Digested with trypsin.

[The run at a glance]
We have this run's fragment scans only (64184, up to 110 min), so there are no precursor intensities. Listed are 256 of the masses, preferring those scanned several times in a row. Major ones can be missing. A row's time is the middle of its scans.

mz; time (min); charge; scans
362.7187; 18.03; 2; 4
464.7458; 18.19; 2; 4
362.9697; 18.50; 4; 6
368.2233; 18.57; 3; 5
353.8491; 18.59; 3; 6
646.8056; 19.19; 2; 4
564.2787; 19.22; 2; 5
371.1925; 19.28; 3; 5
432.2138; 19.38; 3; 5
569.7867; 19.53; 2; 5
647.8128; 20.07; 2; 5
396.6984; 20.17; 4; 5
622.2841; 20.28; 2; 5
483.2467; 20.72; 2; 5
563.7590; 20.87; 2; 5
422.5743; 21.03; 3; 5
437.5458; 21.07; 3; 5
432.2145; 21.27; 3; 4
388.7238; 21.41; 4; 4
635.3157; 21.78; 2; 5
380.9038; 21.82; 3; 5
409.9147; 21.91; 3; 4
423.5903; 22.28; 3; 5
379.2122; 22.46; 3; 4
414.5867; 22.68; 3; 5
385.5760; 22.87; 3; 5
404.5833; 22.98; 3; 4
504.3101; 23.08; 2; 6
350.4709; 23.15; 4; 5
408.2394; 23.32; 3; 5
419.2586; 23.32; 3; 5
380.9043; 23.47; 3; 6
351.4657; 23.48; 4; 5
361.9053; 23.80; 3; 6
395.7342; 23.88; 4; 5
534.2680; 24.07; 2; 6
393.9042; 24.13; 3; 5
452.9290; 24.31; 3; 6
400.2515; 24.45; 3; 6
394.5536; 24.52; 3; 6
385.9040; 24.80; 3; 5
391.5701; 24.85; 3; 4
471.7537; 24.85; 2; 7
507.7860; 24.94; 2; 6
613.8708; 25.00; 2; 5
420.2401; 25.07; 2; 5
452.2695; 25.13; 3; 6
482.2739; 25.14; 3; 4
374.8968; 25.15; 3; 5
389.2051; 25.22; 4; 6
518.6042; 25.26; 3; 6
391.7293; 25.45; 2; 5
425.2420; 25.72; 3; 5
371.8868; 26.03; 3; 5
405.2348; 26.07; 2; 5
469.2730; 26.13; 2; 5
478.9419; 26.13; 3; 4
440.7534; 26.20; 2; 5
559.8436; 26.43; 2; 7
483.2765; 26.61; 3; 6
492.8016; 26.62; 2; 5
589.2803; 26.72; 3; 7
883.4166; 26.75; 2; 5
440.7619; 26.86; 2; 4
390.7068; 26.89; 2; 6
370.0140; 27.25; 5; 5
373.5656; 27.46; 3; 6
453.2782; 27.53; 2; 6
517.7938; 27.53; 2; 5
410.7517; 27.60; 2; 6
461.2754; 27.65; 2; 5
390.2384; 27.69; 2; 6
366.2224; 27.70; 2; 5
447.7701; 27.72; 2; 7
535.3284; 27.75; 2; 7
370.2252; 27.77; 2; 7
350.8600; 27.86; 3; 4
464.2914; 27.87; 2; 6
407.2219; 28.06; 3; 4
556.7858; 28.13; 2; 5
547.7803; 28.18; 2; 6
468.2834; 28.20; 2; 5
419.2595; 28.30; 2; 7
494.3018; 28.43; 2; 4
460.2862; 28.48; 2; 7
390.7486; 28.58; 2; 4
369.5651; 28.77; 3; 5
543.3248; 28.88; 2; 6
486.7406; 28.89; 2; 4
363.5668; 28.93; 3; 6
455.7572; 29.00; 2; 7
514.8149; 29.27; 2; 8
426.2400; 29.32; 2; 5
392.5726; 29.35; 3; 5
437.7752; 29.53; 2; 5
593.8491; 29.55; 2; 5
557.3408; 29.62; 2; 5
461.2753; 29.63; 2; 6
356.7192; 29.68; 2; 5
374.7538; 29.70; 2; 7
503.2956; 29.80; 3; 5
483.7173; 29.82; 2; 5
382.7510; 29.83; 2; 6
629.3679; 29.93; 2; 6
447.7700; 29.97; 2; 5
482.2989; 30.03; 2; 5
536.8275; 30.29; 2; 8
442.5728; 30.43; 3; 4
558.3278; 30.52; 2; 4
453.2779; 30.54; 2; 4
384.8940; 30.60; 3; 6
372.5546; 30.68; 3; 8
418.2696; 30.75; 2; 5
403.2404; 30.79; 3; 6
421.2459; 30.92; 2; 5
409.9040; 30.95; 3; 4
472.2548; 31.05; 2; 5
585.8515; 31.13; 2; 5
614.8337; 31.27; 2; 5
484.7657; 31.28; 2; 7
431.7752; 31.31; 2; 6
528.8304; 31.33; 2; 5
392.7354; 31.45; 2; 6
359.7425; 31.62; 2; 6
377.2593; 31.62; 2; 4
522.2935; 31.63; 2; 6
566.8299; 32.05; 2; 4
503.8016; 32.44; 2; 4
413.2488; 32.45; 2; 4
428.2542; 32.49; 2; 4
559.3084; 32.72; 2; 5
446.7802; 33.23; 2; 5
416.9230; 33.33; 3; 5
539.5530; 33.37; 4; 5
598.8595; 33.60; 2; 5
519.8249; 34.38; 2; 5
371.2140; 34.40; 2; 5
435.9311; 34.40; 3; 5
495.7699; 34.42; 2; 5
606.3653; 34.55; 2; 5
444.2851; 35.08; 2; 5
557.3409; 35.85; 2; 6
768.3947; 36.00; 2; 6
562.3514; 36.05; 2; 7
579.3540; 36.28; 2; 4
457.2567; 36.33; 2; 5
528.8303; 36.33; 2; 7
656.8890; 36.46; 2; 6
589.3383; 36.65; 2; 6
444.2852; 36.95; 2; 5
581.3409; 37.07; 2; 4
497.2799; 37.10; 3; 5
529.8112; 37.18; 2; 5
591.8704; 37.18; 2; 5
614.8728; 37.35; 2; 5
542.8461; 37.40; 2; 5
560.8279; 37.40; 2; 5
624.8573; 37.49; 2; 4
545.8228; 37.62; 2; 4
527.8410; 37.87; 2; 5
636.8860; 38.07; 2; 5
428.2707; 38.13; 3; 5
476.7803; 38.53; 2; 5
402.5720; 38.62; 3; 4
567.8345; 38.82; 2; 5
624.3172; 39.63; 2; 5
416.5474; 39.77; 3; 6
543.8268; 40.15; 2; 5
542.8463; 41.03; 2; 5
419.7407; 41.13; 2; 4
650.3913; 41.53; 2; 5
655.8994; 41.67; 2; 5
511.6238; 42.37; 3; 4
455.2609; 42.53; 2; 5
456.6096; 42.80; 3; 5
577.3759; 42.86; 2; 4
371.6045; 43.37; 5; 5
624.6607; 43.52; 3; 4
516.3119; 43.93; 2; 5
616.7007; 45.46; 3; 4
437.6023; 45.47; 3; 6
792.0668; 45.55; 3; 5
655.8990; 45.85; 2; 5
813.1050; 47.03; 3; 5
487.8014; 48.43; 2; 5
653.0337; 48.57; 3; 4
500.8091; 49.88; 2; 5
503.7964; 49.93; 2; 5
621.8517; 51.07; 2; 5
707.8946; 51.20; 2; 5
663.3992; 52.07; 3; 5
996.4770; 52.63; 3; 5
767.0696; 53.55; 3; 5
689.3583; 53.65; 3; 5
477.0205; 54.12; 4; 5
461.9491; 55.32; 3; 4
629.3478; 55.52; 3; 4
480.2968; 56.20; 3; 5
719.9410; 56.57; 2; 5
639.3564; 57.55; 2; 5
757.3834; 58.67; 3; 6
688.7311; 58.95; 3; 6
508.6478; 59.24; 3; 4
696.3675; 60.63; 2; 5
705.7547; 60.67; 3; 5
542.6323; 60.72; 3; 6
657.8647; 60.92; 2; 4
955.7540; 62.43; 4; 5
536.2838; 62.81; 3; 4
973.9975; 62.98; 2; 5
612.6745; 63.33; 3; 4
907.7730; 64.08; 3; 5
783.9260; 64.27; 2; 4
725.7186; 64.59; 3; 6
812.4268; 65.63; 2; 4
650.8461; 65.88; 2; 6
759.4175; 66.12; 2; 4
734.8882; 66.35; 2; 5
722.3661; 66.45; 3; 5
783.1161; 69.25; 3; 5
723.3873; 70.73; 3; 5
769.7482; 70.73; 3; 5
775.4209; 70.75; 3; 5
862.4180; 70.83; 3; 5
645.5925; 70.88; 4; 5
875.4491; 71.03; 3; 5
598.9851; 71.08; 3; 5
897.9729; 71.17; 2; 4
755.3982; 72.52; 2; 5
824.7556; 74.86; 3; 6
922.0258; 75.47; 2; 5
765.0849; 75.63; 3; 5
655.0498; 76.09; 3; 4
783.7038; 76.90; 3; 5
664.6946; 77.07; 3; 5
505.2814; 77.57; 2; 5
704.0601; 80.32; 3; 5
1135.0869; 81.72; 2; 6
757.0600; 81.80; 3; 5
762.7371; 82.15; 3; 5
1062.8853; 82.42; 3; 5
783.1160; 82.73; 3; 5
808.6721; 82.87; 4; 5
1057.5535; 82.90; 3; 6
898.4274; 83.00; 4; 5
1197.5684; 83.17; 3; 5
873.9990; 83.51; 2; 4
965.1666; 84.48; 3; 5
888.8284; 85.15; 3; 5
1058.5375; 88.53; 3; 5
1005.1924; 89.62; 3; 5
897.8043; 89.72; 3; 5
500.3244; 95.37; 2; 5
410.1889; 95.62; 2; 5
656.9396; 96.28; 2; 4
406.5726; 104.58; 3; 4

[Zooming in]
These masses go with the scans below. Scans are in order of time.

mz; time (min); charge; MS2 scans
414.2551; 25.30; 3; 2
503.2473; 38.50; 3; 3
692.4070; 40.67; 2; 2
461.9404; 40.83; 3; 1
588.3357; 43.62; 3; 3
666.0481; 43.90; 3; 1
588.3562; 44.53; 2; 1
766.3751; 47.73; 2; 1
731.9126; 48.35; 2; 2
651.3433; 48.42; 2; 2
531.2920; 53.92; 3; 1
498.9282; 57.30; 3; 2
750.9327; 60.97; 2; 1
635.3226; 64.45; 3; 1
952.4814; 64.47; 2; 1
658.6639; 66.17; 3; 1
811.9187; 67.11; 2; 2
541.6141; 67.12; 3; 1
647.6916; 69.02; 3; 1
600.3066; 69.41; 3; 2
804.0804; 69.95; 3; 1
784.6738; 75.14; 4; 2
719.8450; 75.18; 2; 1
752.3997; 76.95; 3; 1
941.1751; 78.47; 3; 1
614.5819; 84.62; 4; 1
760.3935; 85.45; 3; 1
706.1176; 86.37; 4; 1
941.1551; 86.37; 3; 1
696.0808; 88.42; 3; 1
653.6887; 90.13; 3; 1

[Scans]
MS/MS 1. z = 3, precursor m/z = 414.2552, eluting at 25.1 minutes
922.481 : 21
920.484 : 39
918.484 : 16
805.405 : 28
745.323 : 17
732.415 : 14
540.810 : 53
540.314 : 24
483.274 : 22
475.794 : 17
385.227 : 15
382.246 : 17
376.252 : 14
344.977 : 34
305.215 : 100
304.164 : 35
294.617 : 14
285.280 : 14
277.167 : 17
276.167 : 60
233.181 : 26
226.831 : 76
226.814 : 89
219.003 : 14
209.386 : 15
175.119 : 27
Peak assignments: none
Proposed sequence: no reliable match

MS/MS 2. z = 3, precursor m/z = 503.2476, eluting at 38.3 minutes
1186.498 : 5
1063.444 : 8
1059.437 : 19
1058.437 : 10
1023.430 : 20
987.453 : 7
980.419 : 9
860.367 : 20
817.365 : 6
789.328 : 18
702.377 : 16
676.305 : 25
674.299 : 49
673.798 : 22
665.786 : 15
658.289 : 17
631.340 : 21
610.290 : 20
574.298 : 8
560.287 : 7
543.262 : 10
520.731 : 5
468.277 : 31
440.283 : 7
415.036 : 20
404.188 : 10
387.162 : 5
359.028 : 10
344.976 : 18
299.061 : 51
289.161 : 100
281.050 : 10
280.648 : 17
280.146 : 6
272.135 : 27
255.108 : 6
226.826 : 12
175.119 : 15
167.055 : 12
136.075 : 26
Peak assignments: immonium Y = 136.08, y1 = 175.12, y2-17 = 272.14, y4(2+) = 280.65, y2 = 289.16, y3-17 = 387.16, y3 = 404.19, a1 = 440.28, b1 = 468.28, y8(2+) = 520.73, y4-17 = 543.26, y4 = 560.29, b7(2+) = 610.29, b2 = 631.34, y5-17 = 658.29, b3 = 702.38, y6-17 = 789.33, y7-17 = 860.37, y8-17 = 1023.43
Proposed sequence: [+304.2071]-YYAMDRDNR, confident

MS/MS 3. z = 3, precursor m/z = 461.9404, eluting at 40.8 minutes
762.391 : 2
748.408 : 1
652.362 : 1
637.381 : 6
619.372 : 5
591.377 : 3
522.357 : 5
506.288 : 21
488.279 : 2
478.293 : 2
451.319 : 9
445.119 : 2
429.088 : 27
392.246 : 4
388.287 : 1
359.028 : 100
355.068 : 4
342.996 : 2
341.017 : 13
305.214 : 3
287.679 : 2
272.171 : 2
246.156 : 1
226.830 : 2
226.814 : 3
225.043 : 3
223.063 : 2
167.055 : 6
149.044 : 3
Peak assignments: tag ion = 305.21, b1 = 392.25, y1 = 451.32, a2 = 478.29, b2-18 = 488.28, b2 = 506.29, y2 = 522.36, a3 = 591.38, b3 = 619.37, y3 = 637.38, y4-17 = 748.41
Proposed sequence: [+304.2071]-SNLQDAK[+304.2071], confident

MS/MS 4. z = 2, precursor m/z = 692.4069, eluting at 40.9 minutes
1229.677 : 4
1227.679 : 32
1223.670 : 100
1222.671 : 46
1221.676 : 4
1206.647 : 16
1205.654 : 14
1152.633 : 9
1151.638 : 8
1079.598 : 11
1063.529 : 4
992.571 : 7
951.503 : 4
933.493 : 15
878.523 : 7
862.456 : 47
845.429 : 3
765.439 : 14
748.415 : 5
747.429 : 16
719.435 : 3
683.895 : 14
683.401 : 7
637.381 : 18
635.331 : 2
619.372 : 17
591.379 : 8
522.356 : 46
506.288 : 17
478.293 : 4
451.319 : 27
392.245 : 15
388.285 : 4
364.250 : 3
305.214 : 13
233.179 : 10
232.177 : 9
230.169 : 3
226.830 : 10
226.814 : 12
The same neutral mass as scan 3, in a different charge state and at about the same time. Shared peaks include scan 3's b1, b2, b3, y1, y2 and y3.
Peak assignments: tag ion = 305.21, a1 = 364.25, b1 = 392.25, y1 = 451.32, a2 = 478.29, b2 = 506.29, y2 = 522.36, a3 = 591.38, b3 = 619.37, y3 = 637.38, precursor-18(2+) = 683.40, precursor-17(2+) = 683.90, a4 = 719.44, b4 = 747.43, y4-17 = 748.42, y4 = 765.44, b5-17 = 845.43, b5 = 862.46, y5 = 878.52, b6 = 933.49, y6 = 992.57
Proposed sequence: [+304.2071]-SNLQDAK[+304.2071], confident

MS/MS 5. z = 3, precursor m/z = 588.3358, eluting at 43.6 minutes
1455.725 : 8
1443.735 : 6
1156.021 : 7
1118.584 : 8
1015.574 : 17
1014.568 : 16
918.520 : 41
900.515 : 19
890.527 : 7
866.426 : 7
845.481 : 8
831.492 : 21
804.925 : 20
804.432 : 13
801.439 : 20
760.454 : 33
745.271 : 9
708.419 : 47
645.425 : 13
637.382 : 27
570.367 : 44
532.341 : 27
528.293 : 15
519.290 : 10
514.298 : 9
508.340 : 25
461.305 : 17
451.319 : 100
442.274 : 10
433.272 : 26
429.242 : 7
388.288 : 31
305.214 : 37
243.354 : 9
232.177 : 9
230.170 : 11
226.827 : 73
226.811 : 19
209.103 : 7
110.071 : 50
Peak assignments: immonium H = 110.07, HA internal = 209.10, tag ion = 305.21, b1 = 433.27, y1 = 451.32, y2 = 508.34, b7-18(2+) = 519.29, b7(2+) = 528.29, b2 = 532.34, y3 = 637.38, b3 = 645.43, y4 = 708.42, b4 = 760.45, b5 = 831.49, y5 = 845.48, a6 = 890.53, b6-18 = 900.52, b6 = 918.52, y8 = 1118.58
Proposed sequence: [+304.2071]-QVIDASHAEGK[+304.2071], confident

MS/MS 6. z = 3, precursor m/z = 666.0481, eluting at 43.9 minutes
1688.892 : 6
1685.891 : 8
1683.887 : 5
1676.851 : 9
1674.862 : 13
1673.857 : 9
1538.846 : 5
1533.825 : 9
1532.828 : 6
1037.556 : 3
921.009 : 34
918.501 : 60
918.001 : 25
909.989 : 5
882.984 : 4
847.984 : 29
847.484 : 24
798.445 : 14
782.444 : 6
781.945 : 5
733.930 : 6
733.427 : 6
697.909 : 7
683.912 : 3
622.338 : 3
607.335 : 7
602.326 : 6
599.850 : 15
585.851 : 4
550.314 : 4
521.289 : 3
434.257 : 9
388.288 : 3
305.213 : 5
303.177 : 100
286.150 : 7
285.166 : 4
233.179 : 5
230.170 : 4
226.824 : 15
Peak assignments: y2-18 = 285.17, y2-17 = 286.15, y2 = 303.18, tag ion = 305.21, b1 = 434.26, b2 = 521.29, b6(2+) = 599.85, y5 = 602.33, b3 = 622.34, b8(2+) = 697.91, b9(2+) = 733.43, b9(2+) M+1 = 733.93, y12(2+) = 781.95, y12(2+) M+1 = 782.44, y7 = 798.45, b11(2+) = 847.48, b11(2+) M+1 = 847.98
Proposed sequence: [+304.2071]-ESTGSK[+304.2071]PVALDQR, confident

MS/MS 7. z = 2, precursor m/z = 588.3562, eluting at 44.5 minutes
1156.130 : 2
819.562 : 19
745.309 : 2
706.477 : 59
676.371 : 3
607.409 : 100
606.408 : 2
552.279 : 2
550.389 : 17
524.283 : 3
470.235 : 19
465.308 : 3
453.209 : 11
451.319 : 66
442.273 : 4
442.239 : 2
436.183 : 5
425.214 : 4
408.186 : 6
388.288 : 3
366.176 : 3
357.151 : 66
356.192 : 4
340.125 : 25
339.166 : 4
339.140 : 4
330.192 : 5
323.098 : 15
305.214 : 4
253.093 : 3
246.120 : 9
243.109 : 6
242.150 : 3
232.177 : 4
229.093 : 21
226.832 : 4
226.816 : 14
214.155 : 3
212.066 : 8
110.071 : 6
Peak assignments: b2-17 = 212.07, QL-28 internal = 214.16, b2 = 229.09, QL internal = 242.15, NQ internal = 243.11, tag ion = 305.21, b3-18 = 339.14, b3-17 = 340.13, NQL internal = 356.19, b3 = 357.15, a4 = 442.24, y1 = 451.32, b4-17 = 453.21, b4 = 470.24, y2 = 550.39, b5-17 = 552.28, y3 = 607.41, y4 = 706.48, y5 = 819.56
Proposed sequence: NNQLVGVK[+304.2071], confident

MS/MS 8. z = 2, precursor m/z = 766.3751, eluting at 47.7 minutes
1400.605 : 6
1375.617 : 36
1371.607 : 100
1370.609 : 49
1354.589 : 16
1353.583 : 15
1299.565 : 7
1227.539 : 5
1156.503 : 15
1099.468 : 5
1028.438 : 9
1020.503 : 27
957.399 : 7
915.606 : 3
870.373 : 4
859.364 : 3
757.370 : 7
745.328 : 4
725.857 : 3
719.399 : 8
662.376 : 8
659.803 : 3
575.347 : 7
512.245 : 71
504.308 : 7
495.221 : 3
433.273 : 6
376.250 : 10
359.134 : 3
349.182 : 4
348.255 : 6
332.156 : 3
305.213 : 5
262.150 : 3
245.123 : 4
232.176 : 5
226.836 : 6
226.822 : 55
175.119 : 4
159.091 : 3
Peak assignments: immonium W = 159.09, y1 = 175.12, y2-17 = 245.12, y2 = 262.15, tag ion = 305.21, y3-17 = 332.16, a1 = 348.26, y3 = 349.18, GWD internal = 359.13, b1 = 376.25, b2 = 433.27, y4-17 = 495.22, b3 = 504.31, y4 = 512.25, b4 = 575.35, b5 = 662.38, b6 = 719.40, precursor-18(2+) = 757.37, y7 = 870.37, y8 = 957.40, b8 = 1020.50, y9 = 1028.44, y10 = 1099.47, y11 = 1156.50
Proposed sequence: [+304.2071]-AGAASGWDYSSR, confident

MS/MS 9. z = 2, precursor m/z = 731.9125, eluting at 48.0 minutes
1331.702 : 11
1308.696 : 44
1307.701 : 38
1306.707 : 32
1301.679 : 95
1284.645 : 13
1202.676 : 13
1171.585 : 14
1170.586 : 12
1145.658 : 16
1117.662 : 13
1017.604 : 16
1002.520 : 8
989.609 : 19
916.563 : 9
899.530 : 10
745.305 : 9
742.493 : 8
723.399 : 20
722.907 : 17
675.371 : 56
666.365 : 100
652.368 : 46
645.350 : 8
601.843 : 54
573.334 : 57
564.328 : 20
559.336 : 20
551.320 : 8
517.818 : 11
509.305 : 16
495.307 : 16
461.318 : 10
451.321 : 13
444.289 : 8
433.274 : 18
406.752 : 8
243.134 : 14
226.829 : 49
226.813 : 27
Peak assignments: y2-18 = 243.13, b5-17(2+) = 406.75, b1 = 461.32, b7(2+) = 509.31, b8-18(2+) = 564.33, b8(2+) = 573.33, b9(2+) = 601.84, b10(2+) = 666.37, precursor-18(2+) = 722.91, precursor-17(2+) = 723.40, b4 = 742.49, b6-17 = 899.53, b6 = 916.56, a7 = 989.61, y10 = 1002.52, b7 = 1017.60, a8 = 1117.66, b8 = 1145.66, b9 = 1202.68, b10 = 1331.70
Proposed sequence: [+304.2071]-RPLASSTQGEL, confident

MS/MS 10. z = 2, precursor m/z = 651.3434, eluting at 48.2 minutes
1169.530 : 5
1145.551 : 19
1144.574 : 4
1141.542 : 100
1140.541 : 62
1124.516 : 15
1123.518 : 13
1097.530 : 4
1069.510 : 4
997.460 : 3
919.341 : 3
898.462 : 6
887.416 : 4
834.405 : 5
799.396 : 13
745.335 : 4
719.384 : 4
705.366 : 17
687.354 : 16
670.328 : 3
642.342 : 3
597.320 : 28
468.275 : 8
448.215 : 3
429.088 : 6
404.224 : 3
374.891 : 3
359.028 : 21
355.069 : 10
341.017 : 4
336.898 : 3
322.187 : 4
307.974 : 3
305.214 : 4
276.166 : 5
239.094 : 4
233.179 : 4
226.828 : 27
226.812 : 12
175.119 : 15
Peak assignments: y1 = 175.12, y2 = 276.17, tag ion = 305.21, y3 = 404.22, b1 = 468.28, b2 = 597.32, precursor-18(2+) = 642.34, y5-18 = 687.35, y5 = 705.37, b3 = 799.40, y6 = 834.41, b4 = 898.46
Proposed sequence: [+304.2071]-YEW[+15.9949]VQTR, fairly confident

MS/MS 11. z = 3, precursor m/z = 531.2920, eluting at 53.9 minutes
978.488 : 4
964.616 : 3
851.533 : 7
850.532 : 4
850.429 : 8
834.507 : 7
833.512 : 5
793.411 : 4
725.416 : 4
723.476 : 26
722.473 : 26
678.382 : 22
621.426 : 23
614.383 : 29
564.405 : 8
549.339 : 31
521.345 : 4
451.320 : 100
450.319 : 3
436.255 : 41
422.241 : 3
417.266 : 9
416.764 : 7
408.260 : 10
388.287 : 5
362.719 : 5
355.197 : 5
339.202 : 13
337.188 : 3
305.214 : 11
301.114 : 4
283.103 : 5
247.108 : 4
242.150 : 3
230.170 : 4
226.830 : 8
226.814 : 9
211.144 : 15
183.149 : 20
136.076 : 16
Peak assignments: immonium Y = 136.08, N[+0.9840]GQ internal = 301.11, tag ion = 305.21, a1 = 408.26, b1 = 436.26, y1 = 451.32, a2 = 521.35, b2 = 549.34, y2 = 614.38, b3 = 678.38, y3-17 = 725.42, b4 = 793.41, b5 = 850.43, b6 = 978.49
Proposed sequence: [+304.2071]-MIEN[+0.9840]GQYK[+304.2071], confident

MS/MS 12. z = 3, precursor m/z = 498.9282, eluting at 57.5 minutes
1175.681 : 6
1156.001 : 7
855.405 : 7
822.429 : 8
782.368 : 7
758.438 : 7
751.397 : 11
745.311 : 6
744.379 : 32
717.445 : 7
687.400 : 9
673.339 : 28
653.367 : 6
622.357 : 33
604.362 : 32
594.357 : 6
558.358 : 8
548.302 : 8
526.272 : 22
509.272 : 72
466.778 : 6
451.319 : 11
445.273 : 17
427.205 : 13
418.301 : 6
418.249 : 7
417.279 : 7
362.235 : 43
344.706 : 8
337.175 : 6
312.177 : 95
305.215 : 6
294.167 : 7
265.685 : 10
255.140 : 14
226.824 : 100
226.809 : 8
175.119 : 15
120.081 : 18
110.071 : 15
Peak assignments: immonium H = 110.07, immonium F = 120.08, y1 = 175.12, y2-18 = 294.17, tag ion = 305.22, y2 = 312.18, y5(2+) = 337.18, b1 = 362.24, y3 = 427.21, b2-64 = 445.27, b2 = 509.27, y4 = 526.27, b3-64 = 558.36, a3 = 594.36, b3 = 622.36, y5 = 673.34, b4-64 = 687.40, y6 = 744.38, b4 = 751.40, b5-64 = 758.44, b5 = 822.43, y7-18 = 855.41
Proposed sequence: [+304.2071]-GM[+15.9949]LEAFVDHR, confident

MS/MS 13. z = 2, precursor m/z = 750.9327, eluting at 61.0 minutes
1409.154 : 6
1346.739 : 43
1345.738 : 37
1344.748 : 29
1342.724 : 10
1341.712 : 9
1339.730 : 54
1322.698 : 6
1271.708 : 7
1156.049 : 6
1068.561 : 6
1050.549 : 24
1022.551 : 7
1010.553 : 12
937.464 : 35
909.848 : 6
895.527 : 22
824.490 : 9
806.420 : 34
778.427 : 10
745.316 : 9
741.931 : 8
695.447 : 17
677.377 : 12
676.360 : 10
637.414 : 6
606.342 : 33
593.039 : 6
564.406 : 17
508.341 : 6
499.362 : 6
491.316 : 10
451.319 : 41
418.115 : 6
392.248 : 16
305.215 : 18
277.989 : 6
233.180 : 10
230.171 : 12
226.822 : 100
Peak assignments: tag ion = 305.22, b1 = 392.25, y1 = 451.32, b2 = 491.32, y2 = 564.41, b3 = 606.34, b4 = 677.38, y3 = 695.45, precursor-18(2+) = 741.93, a5 = 778.43, b5 = 806.42, y4 = 824.49, y5 = 895.53, b6 = 937.46, y6 = 1010.55, a7 = 1022.55, b7 = 1050.55
Proposed sequence: [+304.2071]-SVDAEMLK[+304.2071], confident

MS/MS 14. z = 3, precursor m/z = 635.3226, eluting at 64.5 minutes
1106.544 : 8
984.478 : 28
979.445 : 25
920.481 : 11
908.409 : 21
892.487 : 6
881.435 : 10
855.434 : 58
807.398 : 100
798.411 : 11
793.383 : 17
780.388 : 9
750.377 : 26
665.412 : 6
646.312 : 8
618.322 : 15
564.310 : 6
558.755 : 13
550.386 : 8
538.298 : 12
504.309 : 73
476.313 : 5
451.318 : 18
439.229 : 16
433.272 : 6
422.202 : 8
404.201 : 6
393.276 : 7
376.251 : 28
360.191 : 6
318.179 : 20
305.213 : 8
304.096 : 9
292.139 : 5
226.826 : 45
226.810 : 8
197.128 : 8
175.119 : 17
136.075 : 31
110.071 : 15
Peak assignments: immonium Y = 136.08, y1 = 175.12, PV internal = 197.13, MDG internal = 304.10, tag ion = 305.21, y5(2+) = 318.18, YPV internal = 360.19, b1 = 376.25, y3-17 = 422.20, y3 = 439.23, a2 = 476.31, b2 = 504.31, y4 = 538.30, b3-17 = 618.32, b4 = 750.38, y6 = 798.41, b5 = 807.40, y7 = 855.43, a6 = 892.49, b6 = 920.48, y8 = 984.48, b8 = 1106.54
Proposed sequence: [+304.2071]-AQMDGLEGYPVYTR, confident

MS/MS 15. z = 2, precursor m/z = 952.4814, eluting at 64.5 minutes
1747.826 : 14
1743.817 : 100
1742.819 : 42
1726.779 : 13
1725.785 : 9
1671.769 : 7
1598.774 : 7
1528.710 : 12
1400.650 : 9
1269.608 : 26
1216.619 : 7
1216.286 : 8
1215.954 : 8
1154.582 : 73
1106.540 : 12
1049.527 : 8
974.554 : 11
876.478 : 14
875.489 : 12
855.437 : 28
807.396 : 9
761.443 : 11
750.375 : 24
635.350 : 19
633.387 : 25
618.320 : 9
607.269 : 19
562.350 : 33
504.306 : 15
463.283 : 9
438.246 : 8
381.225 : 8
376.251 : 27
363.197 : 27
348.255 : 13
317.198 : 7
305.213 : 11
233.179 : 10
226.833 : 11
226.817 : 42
The same neutral mass as scan 14, in a different charge state and at about the same time. The peaks in common include that scan's b1, b2, b4, b5, b8 and y7.
Peak assignments: tag ion = 305.21, a1 = 348.26, b1 = 376.25, b2 = 504.31, b3-17 = 618.32, b3 = 635.35, b4 = 750.38, b5 = 807.40, y7 = 855.44, b7 = 1049.53, b8 = 1106.54, y10 = 1154.58, b9 = 1269.61, y12 = 1400.65, y13 = 1528.71
Proposed sequence: [+304.2071]-AQMDGLEGYPVYTR, confident
Probably mixed in: [+304.2071]-ASVAQNVILNETK[+304.2071]DDATGNK[+304.2071]TDEDSTR, 4+, precursor 952.01. Ions: y3 = 363.20, b2 = 463.28, b3 = 562.35, y5 = 607.27, b4 = 633.39, b5 = 761.44, b6 = 875.49, b7 = 974.55

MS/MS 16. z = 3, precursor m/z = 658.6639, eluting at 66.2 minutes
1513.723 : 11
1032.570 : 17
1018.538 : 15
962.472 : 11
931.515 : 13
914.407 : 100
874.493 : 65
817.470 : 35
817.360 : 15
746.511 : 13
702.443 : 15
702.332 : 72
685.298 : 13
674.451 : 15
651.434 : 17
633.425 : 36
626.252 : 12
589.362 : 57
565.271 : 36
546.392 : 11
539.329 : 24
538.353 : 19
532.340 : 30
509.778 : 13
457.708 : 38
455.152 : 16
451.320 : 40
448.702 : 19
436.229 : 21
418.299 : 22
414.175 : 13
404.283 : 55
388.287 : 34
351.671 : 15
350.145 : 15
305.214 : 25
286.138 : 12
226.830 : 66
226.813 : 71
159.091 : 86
Peak assignments: immonium W = 159.09, GLD internal = 286.14, tag ion = 305.21, PDH internal = 350.15, y5(2+) = 351.67, b1 = 404.28, HEF internal = 414.18, y3 = 436.23, y7-18(2+) = 448.70, y7(2+) = 457.71, b2 = 532.34, y4 = 565.27, b3 = 589.36, PDHEF internal = 626.25, a4 = 674.45, y5-17 = 685.30, y5 = 702.33, b4 = 702.44, y6 = 817.36, b5 = 817.47, b6 = 874.49, y7 = 914.41
Proposed sequence: [+304.2071]-VQGLDGWPDHEFNR, confident

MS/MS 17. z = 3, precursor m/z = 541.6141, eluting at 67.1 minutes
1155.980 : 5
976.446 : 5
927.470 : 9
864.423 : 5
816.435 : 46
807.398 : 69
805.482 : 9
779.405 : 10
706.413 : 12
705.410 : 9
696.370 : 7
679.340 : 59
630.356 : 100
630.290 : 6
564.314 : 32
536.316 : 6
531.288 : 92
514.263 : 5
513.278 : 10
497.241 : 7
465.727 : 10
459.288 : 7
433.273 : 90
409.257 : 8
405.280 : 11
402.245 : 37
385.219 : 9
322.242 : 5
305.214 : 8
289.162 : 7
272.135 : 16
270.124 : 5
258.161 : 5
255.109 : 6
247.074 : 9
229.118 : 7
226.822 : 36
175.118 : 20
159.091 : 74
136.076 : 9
Peak assignments: immonium W = 159.09, y1 = 175.12, VE internal = 229.12, MD internal = 247.07, y2-17 = 272.14, y2 = 289.16, tag ion = 305.21, y3-17 = 385.22, y3 = 402.25, a1 = 405.28, b1 = 433.27, y4-18 = 513.28, y4-17 = 514.26, y4 = 531.29, a2 = 536.32, b2 = 564.31, y5 = 630.36, b3 = 679.34, a4 = 779.41, b4 = 807.40, y6 = 816.44, y7-17 = 927.47, b5-17 = 976.45
Proposed sequence: [+304.2071]-QMDQWVELNR, confident

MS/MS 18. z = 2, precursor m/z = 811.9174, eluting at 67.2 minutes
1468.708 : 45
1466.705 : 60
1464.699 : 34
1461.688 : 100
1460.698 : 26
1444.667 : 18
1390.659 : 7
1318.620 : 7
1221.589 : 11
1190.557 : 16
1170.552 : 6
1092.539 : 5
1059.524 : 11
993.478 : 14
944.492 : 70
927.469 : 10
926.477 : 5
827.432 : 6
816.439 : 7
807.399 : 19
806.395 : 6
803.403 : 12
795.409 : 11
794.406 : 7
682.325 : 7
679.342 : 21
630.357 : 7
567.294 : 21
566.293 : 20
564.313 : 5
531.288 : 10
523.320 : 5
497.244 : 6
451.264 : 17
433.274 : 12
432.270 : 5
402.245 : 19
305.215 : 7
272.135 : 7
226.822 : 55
Same neutral mass as scan 17, at another charge and at about the same time. The peaks in common include scan 17's b1, b2, b3, b4, y3, y4, y5 and y6.
Peak assignments: y2-17 = 272.14, tag ion = 305.22, y3 = 402.25, b1 = 433.27, y4 = 531.29, b2 = 564.31, y5 = 630.36, b3 = 679.34, precursor-17(2+) = 803.40, b4 = 807.40, y6 = 816.44, y7-18 = 926.48, y7-17 = 927.47, y7 = 944.49, b5 = 993.48, y8 = 1059.52, b6 = 1092.54, y9 = 1190.56, b7 = 1221.59
Proposed sequence: [+304.2071]-QMDQWVELNR, confident

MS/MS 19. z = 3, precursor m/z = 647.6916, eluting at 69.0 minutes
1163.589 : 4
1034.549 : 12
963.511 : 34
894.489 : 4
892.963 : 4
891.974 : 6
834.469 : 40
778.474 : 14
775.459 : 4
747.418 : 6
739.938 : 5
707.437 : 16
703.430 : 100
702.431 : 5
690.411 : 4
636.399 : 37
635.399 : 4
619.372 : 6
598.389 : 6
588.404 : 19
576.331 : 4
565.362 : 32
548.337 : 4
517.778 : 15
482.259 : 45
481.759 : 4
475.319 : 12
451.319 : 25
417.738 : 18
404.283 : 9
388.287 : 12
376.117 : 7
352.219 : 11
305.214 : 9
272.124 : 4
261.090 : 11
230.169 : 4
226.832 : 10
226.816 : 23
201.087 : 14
Peak assignments: EA internal = 201.09, ME internal = 261.09, AEA internal = 272.12, tag ion = 305.21, DME internal = 376.12, b1 = 404.28, y1 = 451.32, b2 = 475.32, y2-17 = 548.34, y2 = 565.36, b3 = 588.40, y3-17 = 619.37, y3 = 636.40, y4-17 = 690.41, b4 = 703.43, y4 = 707.44, y5 = 778.47, b5 = 834.47, b6 = 963.51, b7 = 1034.55, b8 = 1163.59
Proposed sequence: [+304.2071]-VALDMEAEAAANK[+304.2071], confident

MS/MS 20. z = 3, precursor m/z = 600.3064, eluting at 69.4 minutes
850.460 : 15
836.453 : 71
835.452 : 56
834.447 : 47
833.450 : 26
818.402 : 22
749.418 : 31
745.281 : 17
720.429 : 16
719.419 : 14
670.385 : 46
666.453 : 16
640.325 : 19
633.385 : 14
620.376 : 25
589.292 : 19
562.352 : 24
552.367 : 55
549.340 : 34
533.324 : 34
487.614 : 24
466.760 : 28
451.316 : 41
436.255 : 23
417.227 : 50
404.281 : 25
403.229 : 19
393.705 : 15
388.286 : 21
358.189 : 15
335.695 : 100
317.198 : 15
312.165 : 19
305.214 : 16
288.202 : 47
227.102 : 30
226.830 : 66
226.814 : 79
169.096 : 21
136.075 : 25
Peak assignments: y2 = 288.20, tag ion = 305.21, y3 = 403.23, b1 = 436.26, b2 = 549.34, y5 = 589.29, b3 = 620.38, b4 = 749.42, y7 = 818.40, b5 = 850.46
Proposed sequence: [+304.2071]-MLAETMTQDADIR, fairly confident

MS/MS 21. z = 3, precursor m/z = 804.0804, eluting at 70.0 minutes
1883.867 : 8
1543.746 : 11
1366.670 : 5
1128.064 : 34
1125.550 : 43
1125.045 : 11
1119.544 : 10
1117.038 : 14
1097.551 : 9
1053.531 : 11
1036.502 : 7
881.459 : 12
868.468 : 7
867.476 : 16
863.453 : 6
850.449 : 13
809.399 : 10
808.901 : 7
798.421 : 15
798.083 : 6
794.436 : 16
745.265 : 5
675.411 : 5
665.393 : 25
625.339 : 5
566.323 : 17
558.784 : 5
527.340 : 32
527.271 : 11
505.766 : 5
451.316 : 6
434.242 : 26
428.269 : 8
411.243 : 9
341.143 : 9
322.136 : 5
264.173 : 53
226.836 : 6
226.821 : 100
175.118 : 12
Peak assignments: y1 = 175.12, y4(2+) = 264.17, SFS internal = 322.14, PQD internal = 341.14, y3-17 = 411.24, y3 = 428.27, y7(2+) = 434.24, y9(2+) = 527.27, y4 = 527.34, b3 = 566.32, y5-17 = 625.34, b4 = 665.39, b5 = 794.44, precursor-18(3+) = 798.08, precursor-18(3+) M+1 = 798.42, y14(2+) = 808.90, y14(2+) M+1 = 809.40, y7-17 = 850.45, b6-18 = 863.45, y7 = 867.48, b6 = 881.46, y9-17 = 1036.50, y9 = 1053.53, b8-18 = 1097.55, b12 = 1543.75, b15 = 1883.87
Proposed sequence: [+304.2071]-GGFVESFSLEGEPQDVPRR, confident

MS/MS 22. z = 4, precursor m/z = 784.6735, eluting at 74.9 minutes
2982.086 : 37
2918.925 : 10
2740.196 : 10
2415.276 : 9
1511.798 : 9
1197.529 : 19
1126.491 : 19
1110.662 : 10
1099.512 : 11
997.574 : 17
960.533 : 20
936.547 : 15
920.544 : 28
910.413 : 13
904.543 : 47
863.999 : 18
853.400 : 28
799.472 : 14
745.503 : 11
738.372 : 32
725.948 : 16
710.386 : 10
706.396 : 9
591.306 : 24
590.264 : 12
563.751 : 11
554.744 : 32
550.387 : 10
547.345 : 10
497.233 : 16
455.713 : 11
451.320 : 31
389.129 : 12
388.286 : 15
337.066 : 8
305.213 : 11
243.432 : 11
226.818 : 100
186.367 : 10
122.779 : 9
Peak assignments: tag ion = 305.21, DGTD internal = 389.13, y1 = 451.32, y2 = 550.39, b3 = 591.31, y7(2+) = 725.95, b4 = 738.37, y8(2+) = 799.47, b5 = 853.40, y9(2+) = 864.00, y5 = 904.54, b6 = 910.41, y10(2+) = 920.54, b8 = 1126.49, b9 = 1197.53
Proposed sequence: [+304.2071]-NN[+0.9840]GFDGTDAVLEFNK[+304.2071]PEQVK[+304.2071], leaning / [+304.2071]-N[+0.9840]NGFDGTDAVLEFNK[+304.2071]PEQVK[+304.2071], doubtful
Positional isomers that this scan does not fully resolve.

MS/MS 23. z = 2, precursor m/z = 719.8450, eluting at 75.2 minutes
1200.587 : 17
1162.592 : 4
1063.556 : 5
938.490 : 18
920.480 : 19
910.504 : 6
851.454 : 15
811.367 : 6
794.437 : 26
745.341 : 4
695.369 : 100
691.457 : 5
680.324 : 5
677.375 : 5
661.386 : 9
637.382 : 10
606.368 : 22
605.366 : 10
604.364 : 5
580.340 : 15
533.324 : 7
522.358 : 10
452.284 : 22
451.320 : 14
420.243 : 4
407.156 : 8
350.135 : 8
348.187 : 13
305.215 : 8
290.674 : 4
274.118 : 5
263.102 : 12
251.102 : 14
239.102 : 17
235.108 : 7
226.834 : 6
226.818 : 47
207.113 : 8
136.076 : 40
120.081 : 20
Peak assignments: immonium F = 120.08, immonium Y = 136.08, SF-28 internal = 207.11, SF internal = 235.11, y2 = 239.10, FD internal = 263.10, tag ion = 305.22, SFD internal = 350.14, GSFD internal = 407.16, b1 = 452.28, b2 = 580.34, b3 = 695.37, b4 = 794.44, b5 = 851.45, b6-18 = 920.48, b6 = 938.49, b8 = 1200.59
Proposed sequence: [+304.2071]-FQDVGSFDYG, confident

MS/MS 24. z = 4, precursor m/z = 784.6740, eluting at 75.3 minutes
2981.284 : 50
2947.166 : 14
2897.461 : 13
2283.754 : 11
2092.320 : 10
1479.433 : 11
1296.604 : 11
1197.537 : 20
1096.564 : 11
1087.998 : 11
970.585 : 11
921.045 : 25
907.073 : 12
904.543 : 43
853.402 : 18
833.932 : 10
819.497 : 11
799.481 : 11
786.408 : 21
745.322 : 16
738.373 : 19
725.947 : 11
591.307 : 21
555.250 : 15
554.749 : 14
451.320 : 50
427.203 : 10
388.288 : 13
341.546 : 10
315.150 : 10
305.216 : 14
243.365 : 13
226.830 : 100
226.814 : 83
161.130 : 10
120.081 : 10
Peak assignments: immonium F = 120.08, tag ion = 305.22, y1 = 451.32, b3 = 591.31, y7(2+) = 725.95, b4 = 738.37, y8(2+) = 799.48, b5 = 853.40, y5 = 904.54, b9 = 1197.54, b10 = 1296.60
Proposed sequence: [+304.2071]-NN[+0.9840]GFDGTDAVLEFNK[+304.2071]PEQVK[+304.2071], leaning / [+304.2071]-N[+0.9840]NGFDGTDAVLEFNK[+304.2071]PEQVK[+304.2071], doubtful
Positional isomers that this scan does not fully resolve.

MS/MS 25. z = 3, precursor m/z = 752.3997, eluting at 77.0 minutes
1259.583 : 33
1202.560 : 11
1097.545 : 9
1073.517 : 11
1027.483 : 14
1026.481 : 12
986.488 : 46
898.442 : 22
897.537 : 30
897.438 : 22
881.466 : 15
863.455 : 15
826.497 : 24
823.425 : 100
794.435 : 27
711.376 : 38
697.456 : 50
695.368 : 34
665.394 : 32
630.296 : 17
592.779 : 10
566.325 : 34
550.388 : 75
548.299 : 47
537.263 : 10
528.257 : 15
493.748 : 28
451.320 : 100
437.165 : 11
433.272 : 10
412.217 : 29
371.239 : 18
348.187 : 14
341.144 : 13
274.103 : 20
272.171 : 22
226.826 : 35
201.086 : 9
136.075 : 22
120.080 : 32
Peak assignments: immonium F = 120.08, immonium Y = 136.08, AE internal = 201.09, SEG internal = 274.10, b1 = 433.27, YSEG internal = 437.17, y1 = 451.32, b2 = 548.30, y2 = 550.39, b3 = 695.37, y3 = 697.46, b4 = 823.43, y4 = 826.50, y5 = 897.54, b5 = 986.49, b6 = 1073.52, b7 = 1202.56, b8 = 1259.58
Proposed sequence: [+304.2071]-QDFQYSEGVAEFVK[+304.2071], confident

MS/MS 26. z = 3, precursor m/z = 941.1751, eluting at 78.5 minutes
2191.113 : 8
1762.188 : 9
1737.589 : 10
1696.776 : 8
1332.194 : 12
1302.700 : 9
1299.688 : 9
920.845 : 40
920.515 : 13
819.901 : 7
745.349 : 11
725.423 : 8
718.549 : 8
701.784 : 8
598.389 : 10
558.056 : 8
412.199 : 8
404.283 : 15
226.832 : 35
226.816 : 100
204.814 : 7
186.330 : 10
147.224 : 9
Peak assignments: none
Proposed sequence: none found

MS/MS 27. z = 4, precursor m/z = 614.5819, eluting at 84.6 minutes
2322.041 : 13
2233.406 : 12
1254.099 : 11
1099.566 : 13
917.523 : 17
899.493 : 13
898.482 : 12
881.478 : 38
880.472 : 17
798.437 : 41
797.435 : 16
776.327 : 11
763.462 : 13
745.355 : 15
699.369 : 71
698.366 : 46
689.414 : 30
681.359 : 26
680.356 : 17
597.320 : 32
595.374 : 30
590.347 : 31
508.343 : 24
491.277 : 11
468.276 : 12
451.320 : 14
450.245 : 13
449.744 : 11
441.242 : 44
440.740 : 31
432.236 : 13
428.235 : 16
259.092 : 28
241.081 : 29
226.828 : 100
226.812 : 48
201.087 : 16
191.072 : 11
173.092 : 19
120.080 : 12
Peak assignments: y1 = 451.32, b2 = 491.28, y2 = 508.34, b3 = 590.35, y3 = 595.37, b4 = 689.41, y5 = 763.46, b6 = 917.52
Proposed sequence: [+304.2071]-DAVVIDPVWDYDPASGK[+304.2071], confident

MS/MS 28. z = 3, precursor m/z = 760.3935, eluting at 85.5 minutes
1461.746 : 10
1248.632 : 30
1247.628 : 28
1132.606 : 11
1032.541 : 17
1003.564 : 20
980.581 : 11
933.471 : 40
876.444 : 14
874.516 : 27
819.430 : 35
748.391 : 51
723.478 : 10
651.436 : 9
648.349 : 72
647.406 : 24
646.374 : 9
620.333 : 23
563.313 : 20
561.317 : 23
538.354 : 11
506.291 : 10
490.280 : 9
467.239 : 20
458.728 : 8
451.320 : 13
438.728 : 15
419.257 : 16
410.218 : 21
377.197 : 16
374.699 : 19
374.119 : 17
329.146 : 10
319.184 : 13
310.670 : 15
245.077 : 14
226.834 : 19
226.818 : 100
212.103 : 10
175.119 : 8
Peak assignments: y1 = 175.12, DE internal = 245.08, GGVD internal = 329.15, DEE internal = 374.12, y3 = 377.20, b1 = 419.26, y4 = 490.28, b2 = 506.29, y5 = 561.32, b3 = 563.31, b4 = 620.33, y6 = 648.35, b5 = 748.39, b6 = 819.43, y8 = 874.52, b7 = 876.44, b8 = 933.47, y9 = 1003.56, b9 = 1032.54, y10 = 1132.61, y11 = 1247.63, y11 M+1 = 1248.63
Proposed sequence: [+304.2071]-NSGGQAGGVDEELISAIMAR, confident

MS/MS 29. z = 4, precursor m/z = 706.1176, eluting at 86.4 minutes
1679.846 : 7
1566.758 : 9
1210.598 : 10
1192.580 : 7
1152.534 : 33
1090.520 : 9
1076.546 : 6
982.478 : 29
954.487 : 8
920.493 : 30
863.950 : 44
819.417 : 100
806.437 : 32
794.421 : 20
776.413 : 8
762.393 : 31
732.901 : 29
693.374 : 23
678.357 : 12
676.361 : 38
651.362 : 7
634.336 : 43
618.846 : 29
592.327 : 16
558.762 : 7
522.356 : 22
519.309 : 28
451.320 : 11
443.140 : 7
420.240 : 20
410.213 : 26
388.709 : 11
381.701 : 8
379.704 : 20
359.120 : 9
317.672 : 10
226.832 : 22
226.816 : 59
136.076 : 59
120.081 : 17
Peak assignments: immonium F = 120.08, immonium Y = 136.08, b1 = 420.24, y1 = 451.32, b2 = 519.31, y2 = 522.36, y8(2+) = 618.85, b3 = 634.34, y9(2+) = 676.36, y10(2+) = 732.90, b4 = 762.39, y11(2+) = 806.44, b5 = 819.42, y12(2+) = 863.95, y13(2+) = 920.49, a6 = 954.49, b6 = 982.48, b8-18 = 1192.58, b8 = 1210.60
Proposed sequence: [+304.2071]-DVDQGYLDFLDTLRNDDAK[+304.2071], confident

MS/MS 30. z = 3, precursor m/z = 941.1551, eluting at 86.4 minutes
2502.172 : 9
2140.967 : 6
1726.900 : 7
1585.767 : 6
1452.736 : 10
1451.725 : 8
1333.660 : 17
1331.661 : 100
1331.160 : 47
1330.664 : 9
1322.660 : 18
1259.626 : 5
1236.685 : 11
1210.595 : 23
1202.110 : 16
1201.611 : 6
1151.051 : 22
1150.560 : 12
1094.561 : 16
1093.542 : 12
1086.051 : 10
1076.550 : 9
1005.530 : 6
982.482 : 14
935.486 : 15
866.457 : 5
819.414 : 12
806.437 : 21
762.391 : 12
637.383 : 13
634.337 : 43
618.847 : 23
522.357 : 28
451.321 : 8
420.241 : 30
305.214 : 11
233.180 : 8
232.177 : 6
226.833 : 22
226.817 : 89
Same neutral mass as scan 29, at another charge and at about the same time. The peaks in common include scan 29's b4, b5, b6, b8, y1, y2, y8(2+) and y11(2+).
Peak assignments: tag ion = 305.21, b1 = 420.24, y1 = 451.32, y2 = 522.36, y8(2+) = 618.85, b3 = 634.34, y3 = 637.38, b4 = 762.39, y11(2+) = 806.44, b5 = 819.41, y5 = 866.46, precursor-17(3+) = 935.49, b6 = 982.48, y6-17 = 1005.53, y16-17(2+) = 1086.05, y16(2+) = 1094.56, b17(2+) = 1150.56, y18(2+) = 1201.61, y18(2+) M+1 = 1202.11, b8 = 1210.60, y8 = 1236.69, b10-18 = 1452.74, b11 = 1585.77, y12 = 1726.90
Proposed sequence: [+304.2071]-DVDQGYLDFLDTLRNDDAK[+304.2071], confident

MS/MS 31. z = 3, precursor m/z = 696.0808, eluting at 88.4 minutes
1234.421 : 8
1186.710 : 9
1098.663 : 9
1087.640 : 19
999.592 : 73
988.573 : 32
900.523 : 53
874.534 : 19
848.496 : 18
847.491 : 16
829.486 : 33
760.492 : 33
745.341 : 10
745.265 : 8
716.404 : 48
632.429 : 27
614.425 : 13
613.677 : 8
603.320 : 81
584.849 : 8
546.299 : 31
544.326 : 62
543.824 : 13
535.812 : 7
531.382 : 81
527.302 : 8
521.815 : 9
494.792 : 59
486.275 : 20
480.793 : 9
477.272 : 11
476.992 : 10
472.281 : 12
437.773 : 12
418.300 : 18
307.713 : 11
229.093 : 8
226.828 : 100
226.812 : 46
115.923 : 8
Peak assignments: NN internal = 229.09, b1 = 418.30, b2 = 531.38, y6 = 546.30, y7 = 603.32, b3-18 = 614.43, b3 = 632.43, y8 = 716.40, b4 = 760.49, y9 = 829.49, b5 = 874.53, y10 = 900.52, b6 = 988.57, y11 = 999.59, b7 = 1087.64, y12 = 1098.66, b8 = 1186.71
Proposed sequence: [+304.2071]-LITQNNVVAIIGGVASGR, confident

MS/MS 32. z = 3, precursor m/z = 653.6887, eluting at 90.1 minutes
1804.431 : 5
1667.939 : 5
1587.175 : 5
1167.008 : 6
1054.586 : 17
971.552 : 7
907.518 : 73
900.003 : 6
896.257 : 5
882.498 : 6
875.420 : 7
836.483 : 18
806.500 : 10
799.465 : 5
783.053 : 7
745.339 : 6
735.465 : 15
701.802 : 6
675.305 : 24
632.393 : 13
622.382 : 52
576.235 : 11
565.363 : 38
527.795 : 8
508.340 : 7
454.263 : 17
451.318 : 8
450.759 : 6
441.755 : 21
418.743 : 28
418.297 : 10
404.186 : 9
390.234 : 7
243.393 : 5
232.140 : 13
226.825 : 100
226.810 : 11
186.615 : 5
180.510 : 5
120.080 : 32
Peak assignments: immonium F = 120.08, y2 = 232.14, y4 = 404.19, b1 = 418.30, b2 = 565.36, y6 = 576.24, y7 = 675.31, b4 = 799.47, y9 = 875.42, b5-18 = 882.50, b6 = 971.55
Proposed sequence: [+304.2071]-IFSFTALTVVGDGN[+0.9840]GR, fairly confident

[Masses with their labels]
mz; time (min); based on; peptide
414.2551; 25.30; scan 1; unlabelled
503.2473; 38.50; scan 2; [+304.2071]-YYAMDRDNR
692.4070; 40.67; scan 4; [+304.2071]-SNLQDAK[+304.2071]
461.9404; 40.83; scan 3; [+304.2071]-SNLQDAK[+304.2071]
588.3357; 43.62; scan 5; [+304.2071]-QVIDASHAEGK[+304.2071]
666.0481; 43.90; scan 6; [+304.2071]-ESTGSK[+304.2071]PVALDQR
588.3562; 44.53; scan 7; NNQLVGVK[+304.2071]
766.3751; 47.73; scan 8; [+304.2071]-AGAASGWDYSSR
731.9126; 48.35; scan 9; [+304.2071]-RPLASSTQGEL
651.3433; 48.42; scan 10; [+304.2071]-YEW[+15.9949]VQTR
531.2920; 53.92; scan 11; [+304.2071]-MIEN[+0.9840]GQYK[+304.2071]
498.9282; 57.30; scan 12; [+304.2071]-GM[+15.9949]LEAFVDHR
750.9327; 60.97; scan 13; [+304.2071]-SVDAEMLK[+304.2071]
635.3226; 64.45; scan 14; [+304.2071]-AQMDGLEGYPVYTR
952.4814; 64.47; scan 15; [+304.2071]-AQMDGLEGYPVYTR
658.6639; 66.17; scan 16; [+304.2071]-VQGLDGWPDHEFNR
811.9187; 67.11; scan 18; [+304.2071]-QMDQWVELNR
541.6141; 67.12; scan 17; [+304.2071]-QMDQWVELNR
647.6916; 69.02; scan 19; [+304.2071]-VALDMEAEAAANK[+304.2071]
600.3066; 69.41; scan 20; [+304.2071]-MLAETMTQDADIR
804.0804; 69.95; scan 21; [+304.2071]-GGFVESFSLEGEPQDVPRR
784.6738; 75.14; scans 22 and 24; [+304.2071]-NN[+0.9840]GFDGTDAVLEFNK[+304.2071]PEQVK[+304.2071] (site uncertain)
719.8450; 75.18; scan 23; [+304.2071]-FQDVGSFDYG
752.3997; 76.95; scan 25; [+304.2071]-QDFQYSEGVAEFVK[+304.2071]
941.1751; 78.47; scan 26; unlabelled
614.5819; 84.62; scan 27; [+304.2071]-DAVVIDPVWDYDPASGK[+304.2071]
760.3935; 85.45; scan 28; [+304.2071]-NSGGQAGGVDEELISAIMAR
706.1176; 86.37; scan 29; [+304.2071]-DVDQGYLDFLDTLRNDDAK[+304.2071]
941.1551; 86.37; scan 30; [+304.2071]-DVDQGYLDFLDTLRNDDAK[+304.2071]
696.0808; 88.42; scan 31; [+304.2071]-LITQNNVVAIIGGVASGR
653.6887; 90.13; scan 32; [+304.2071]-IFSFTALTVVGDGN[+0.9840]GR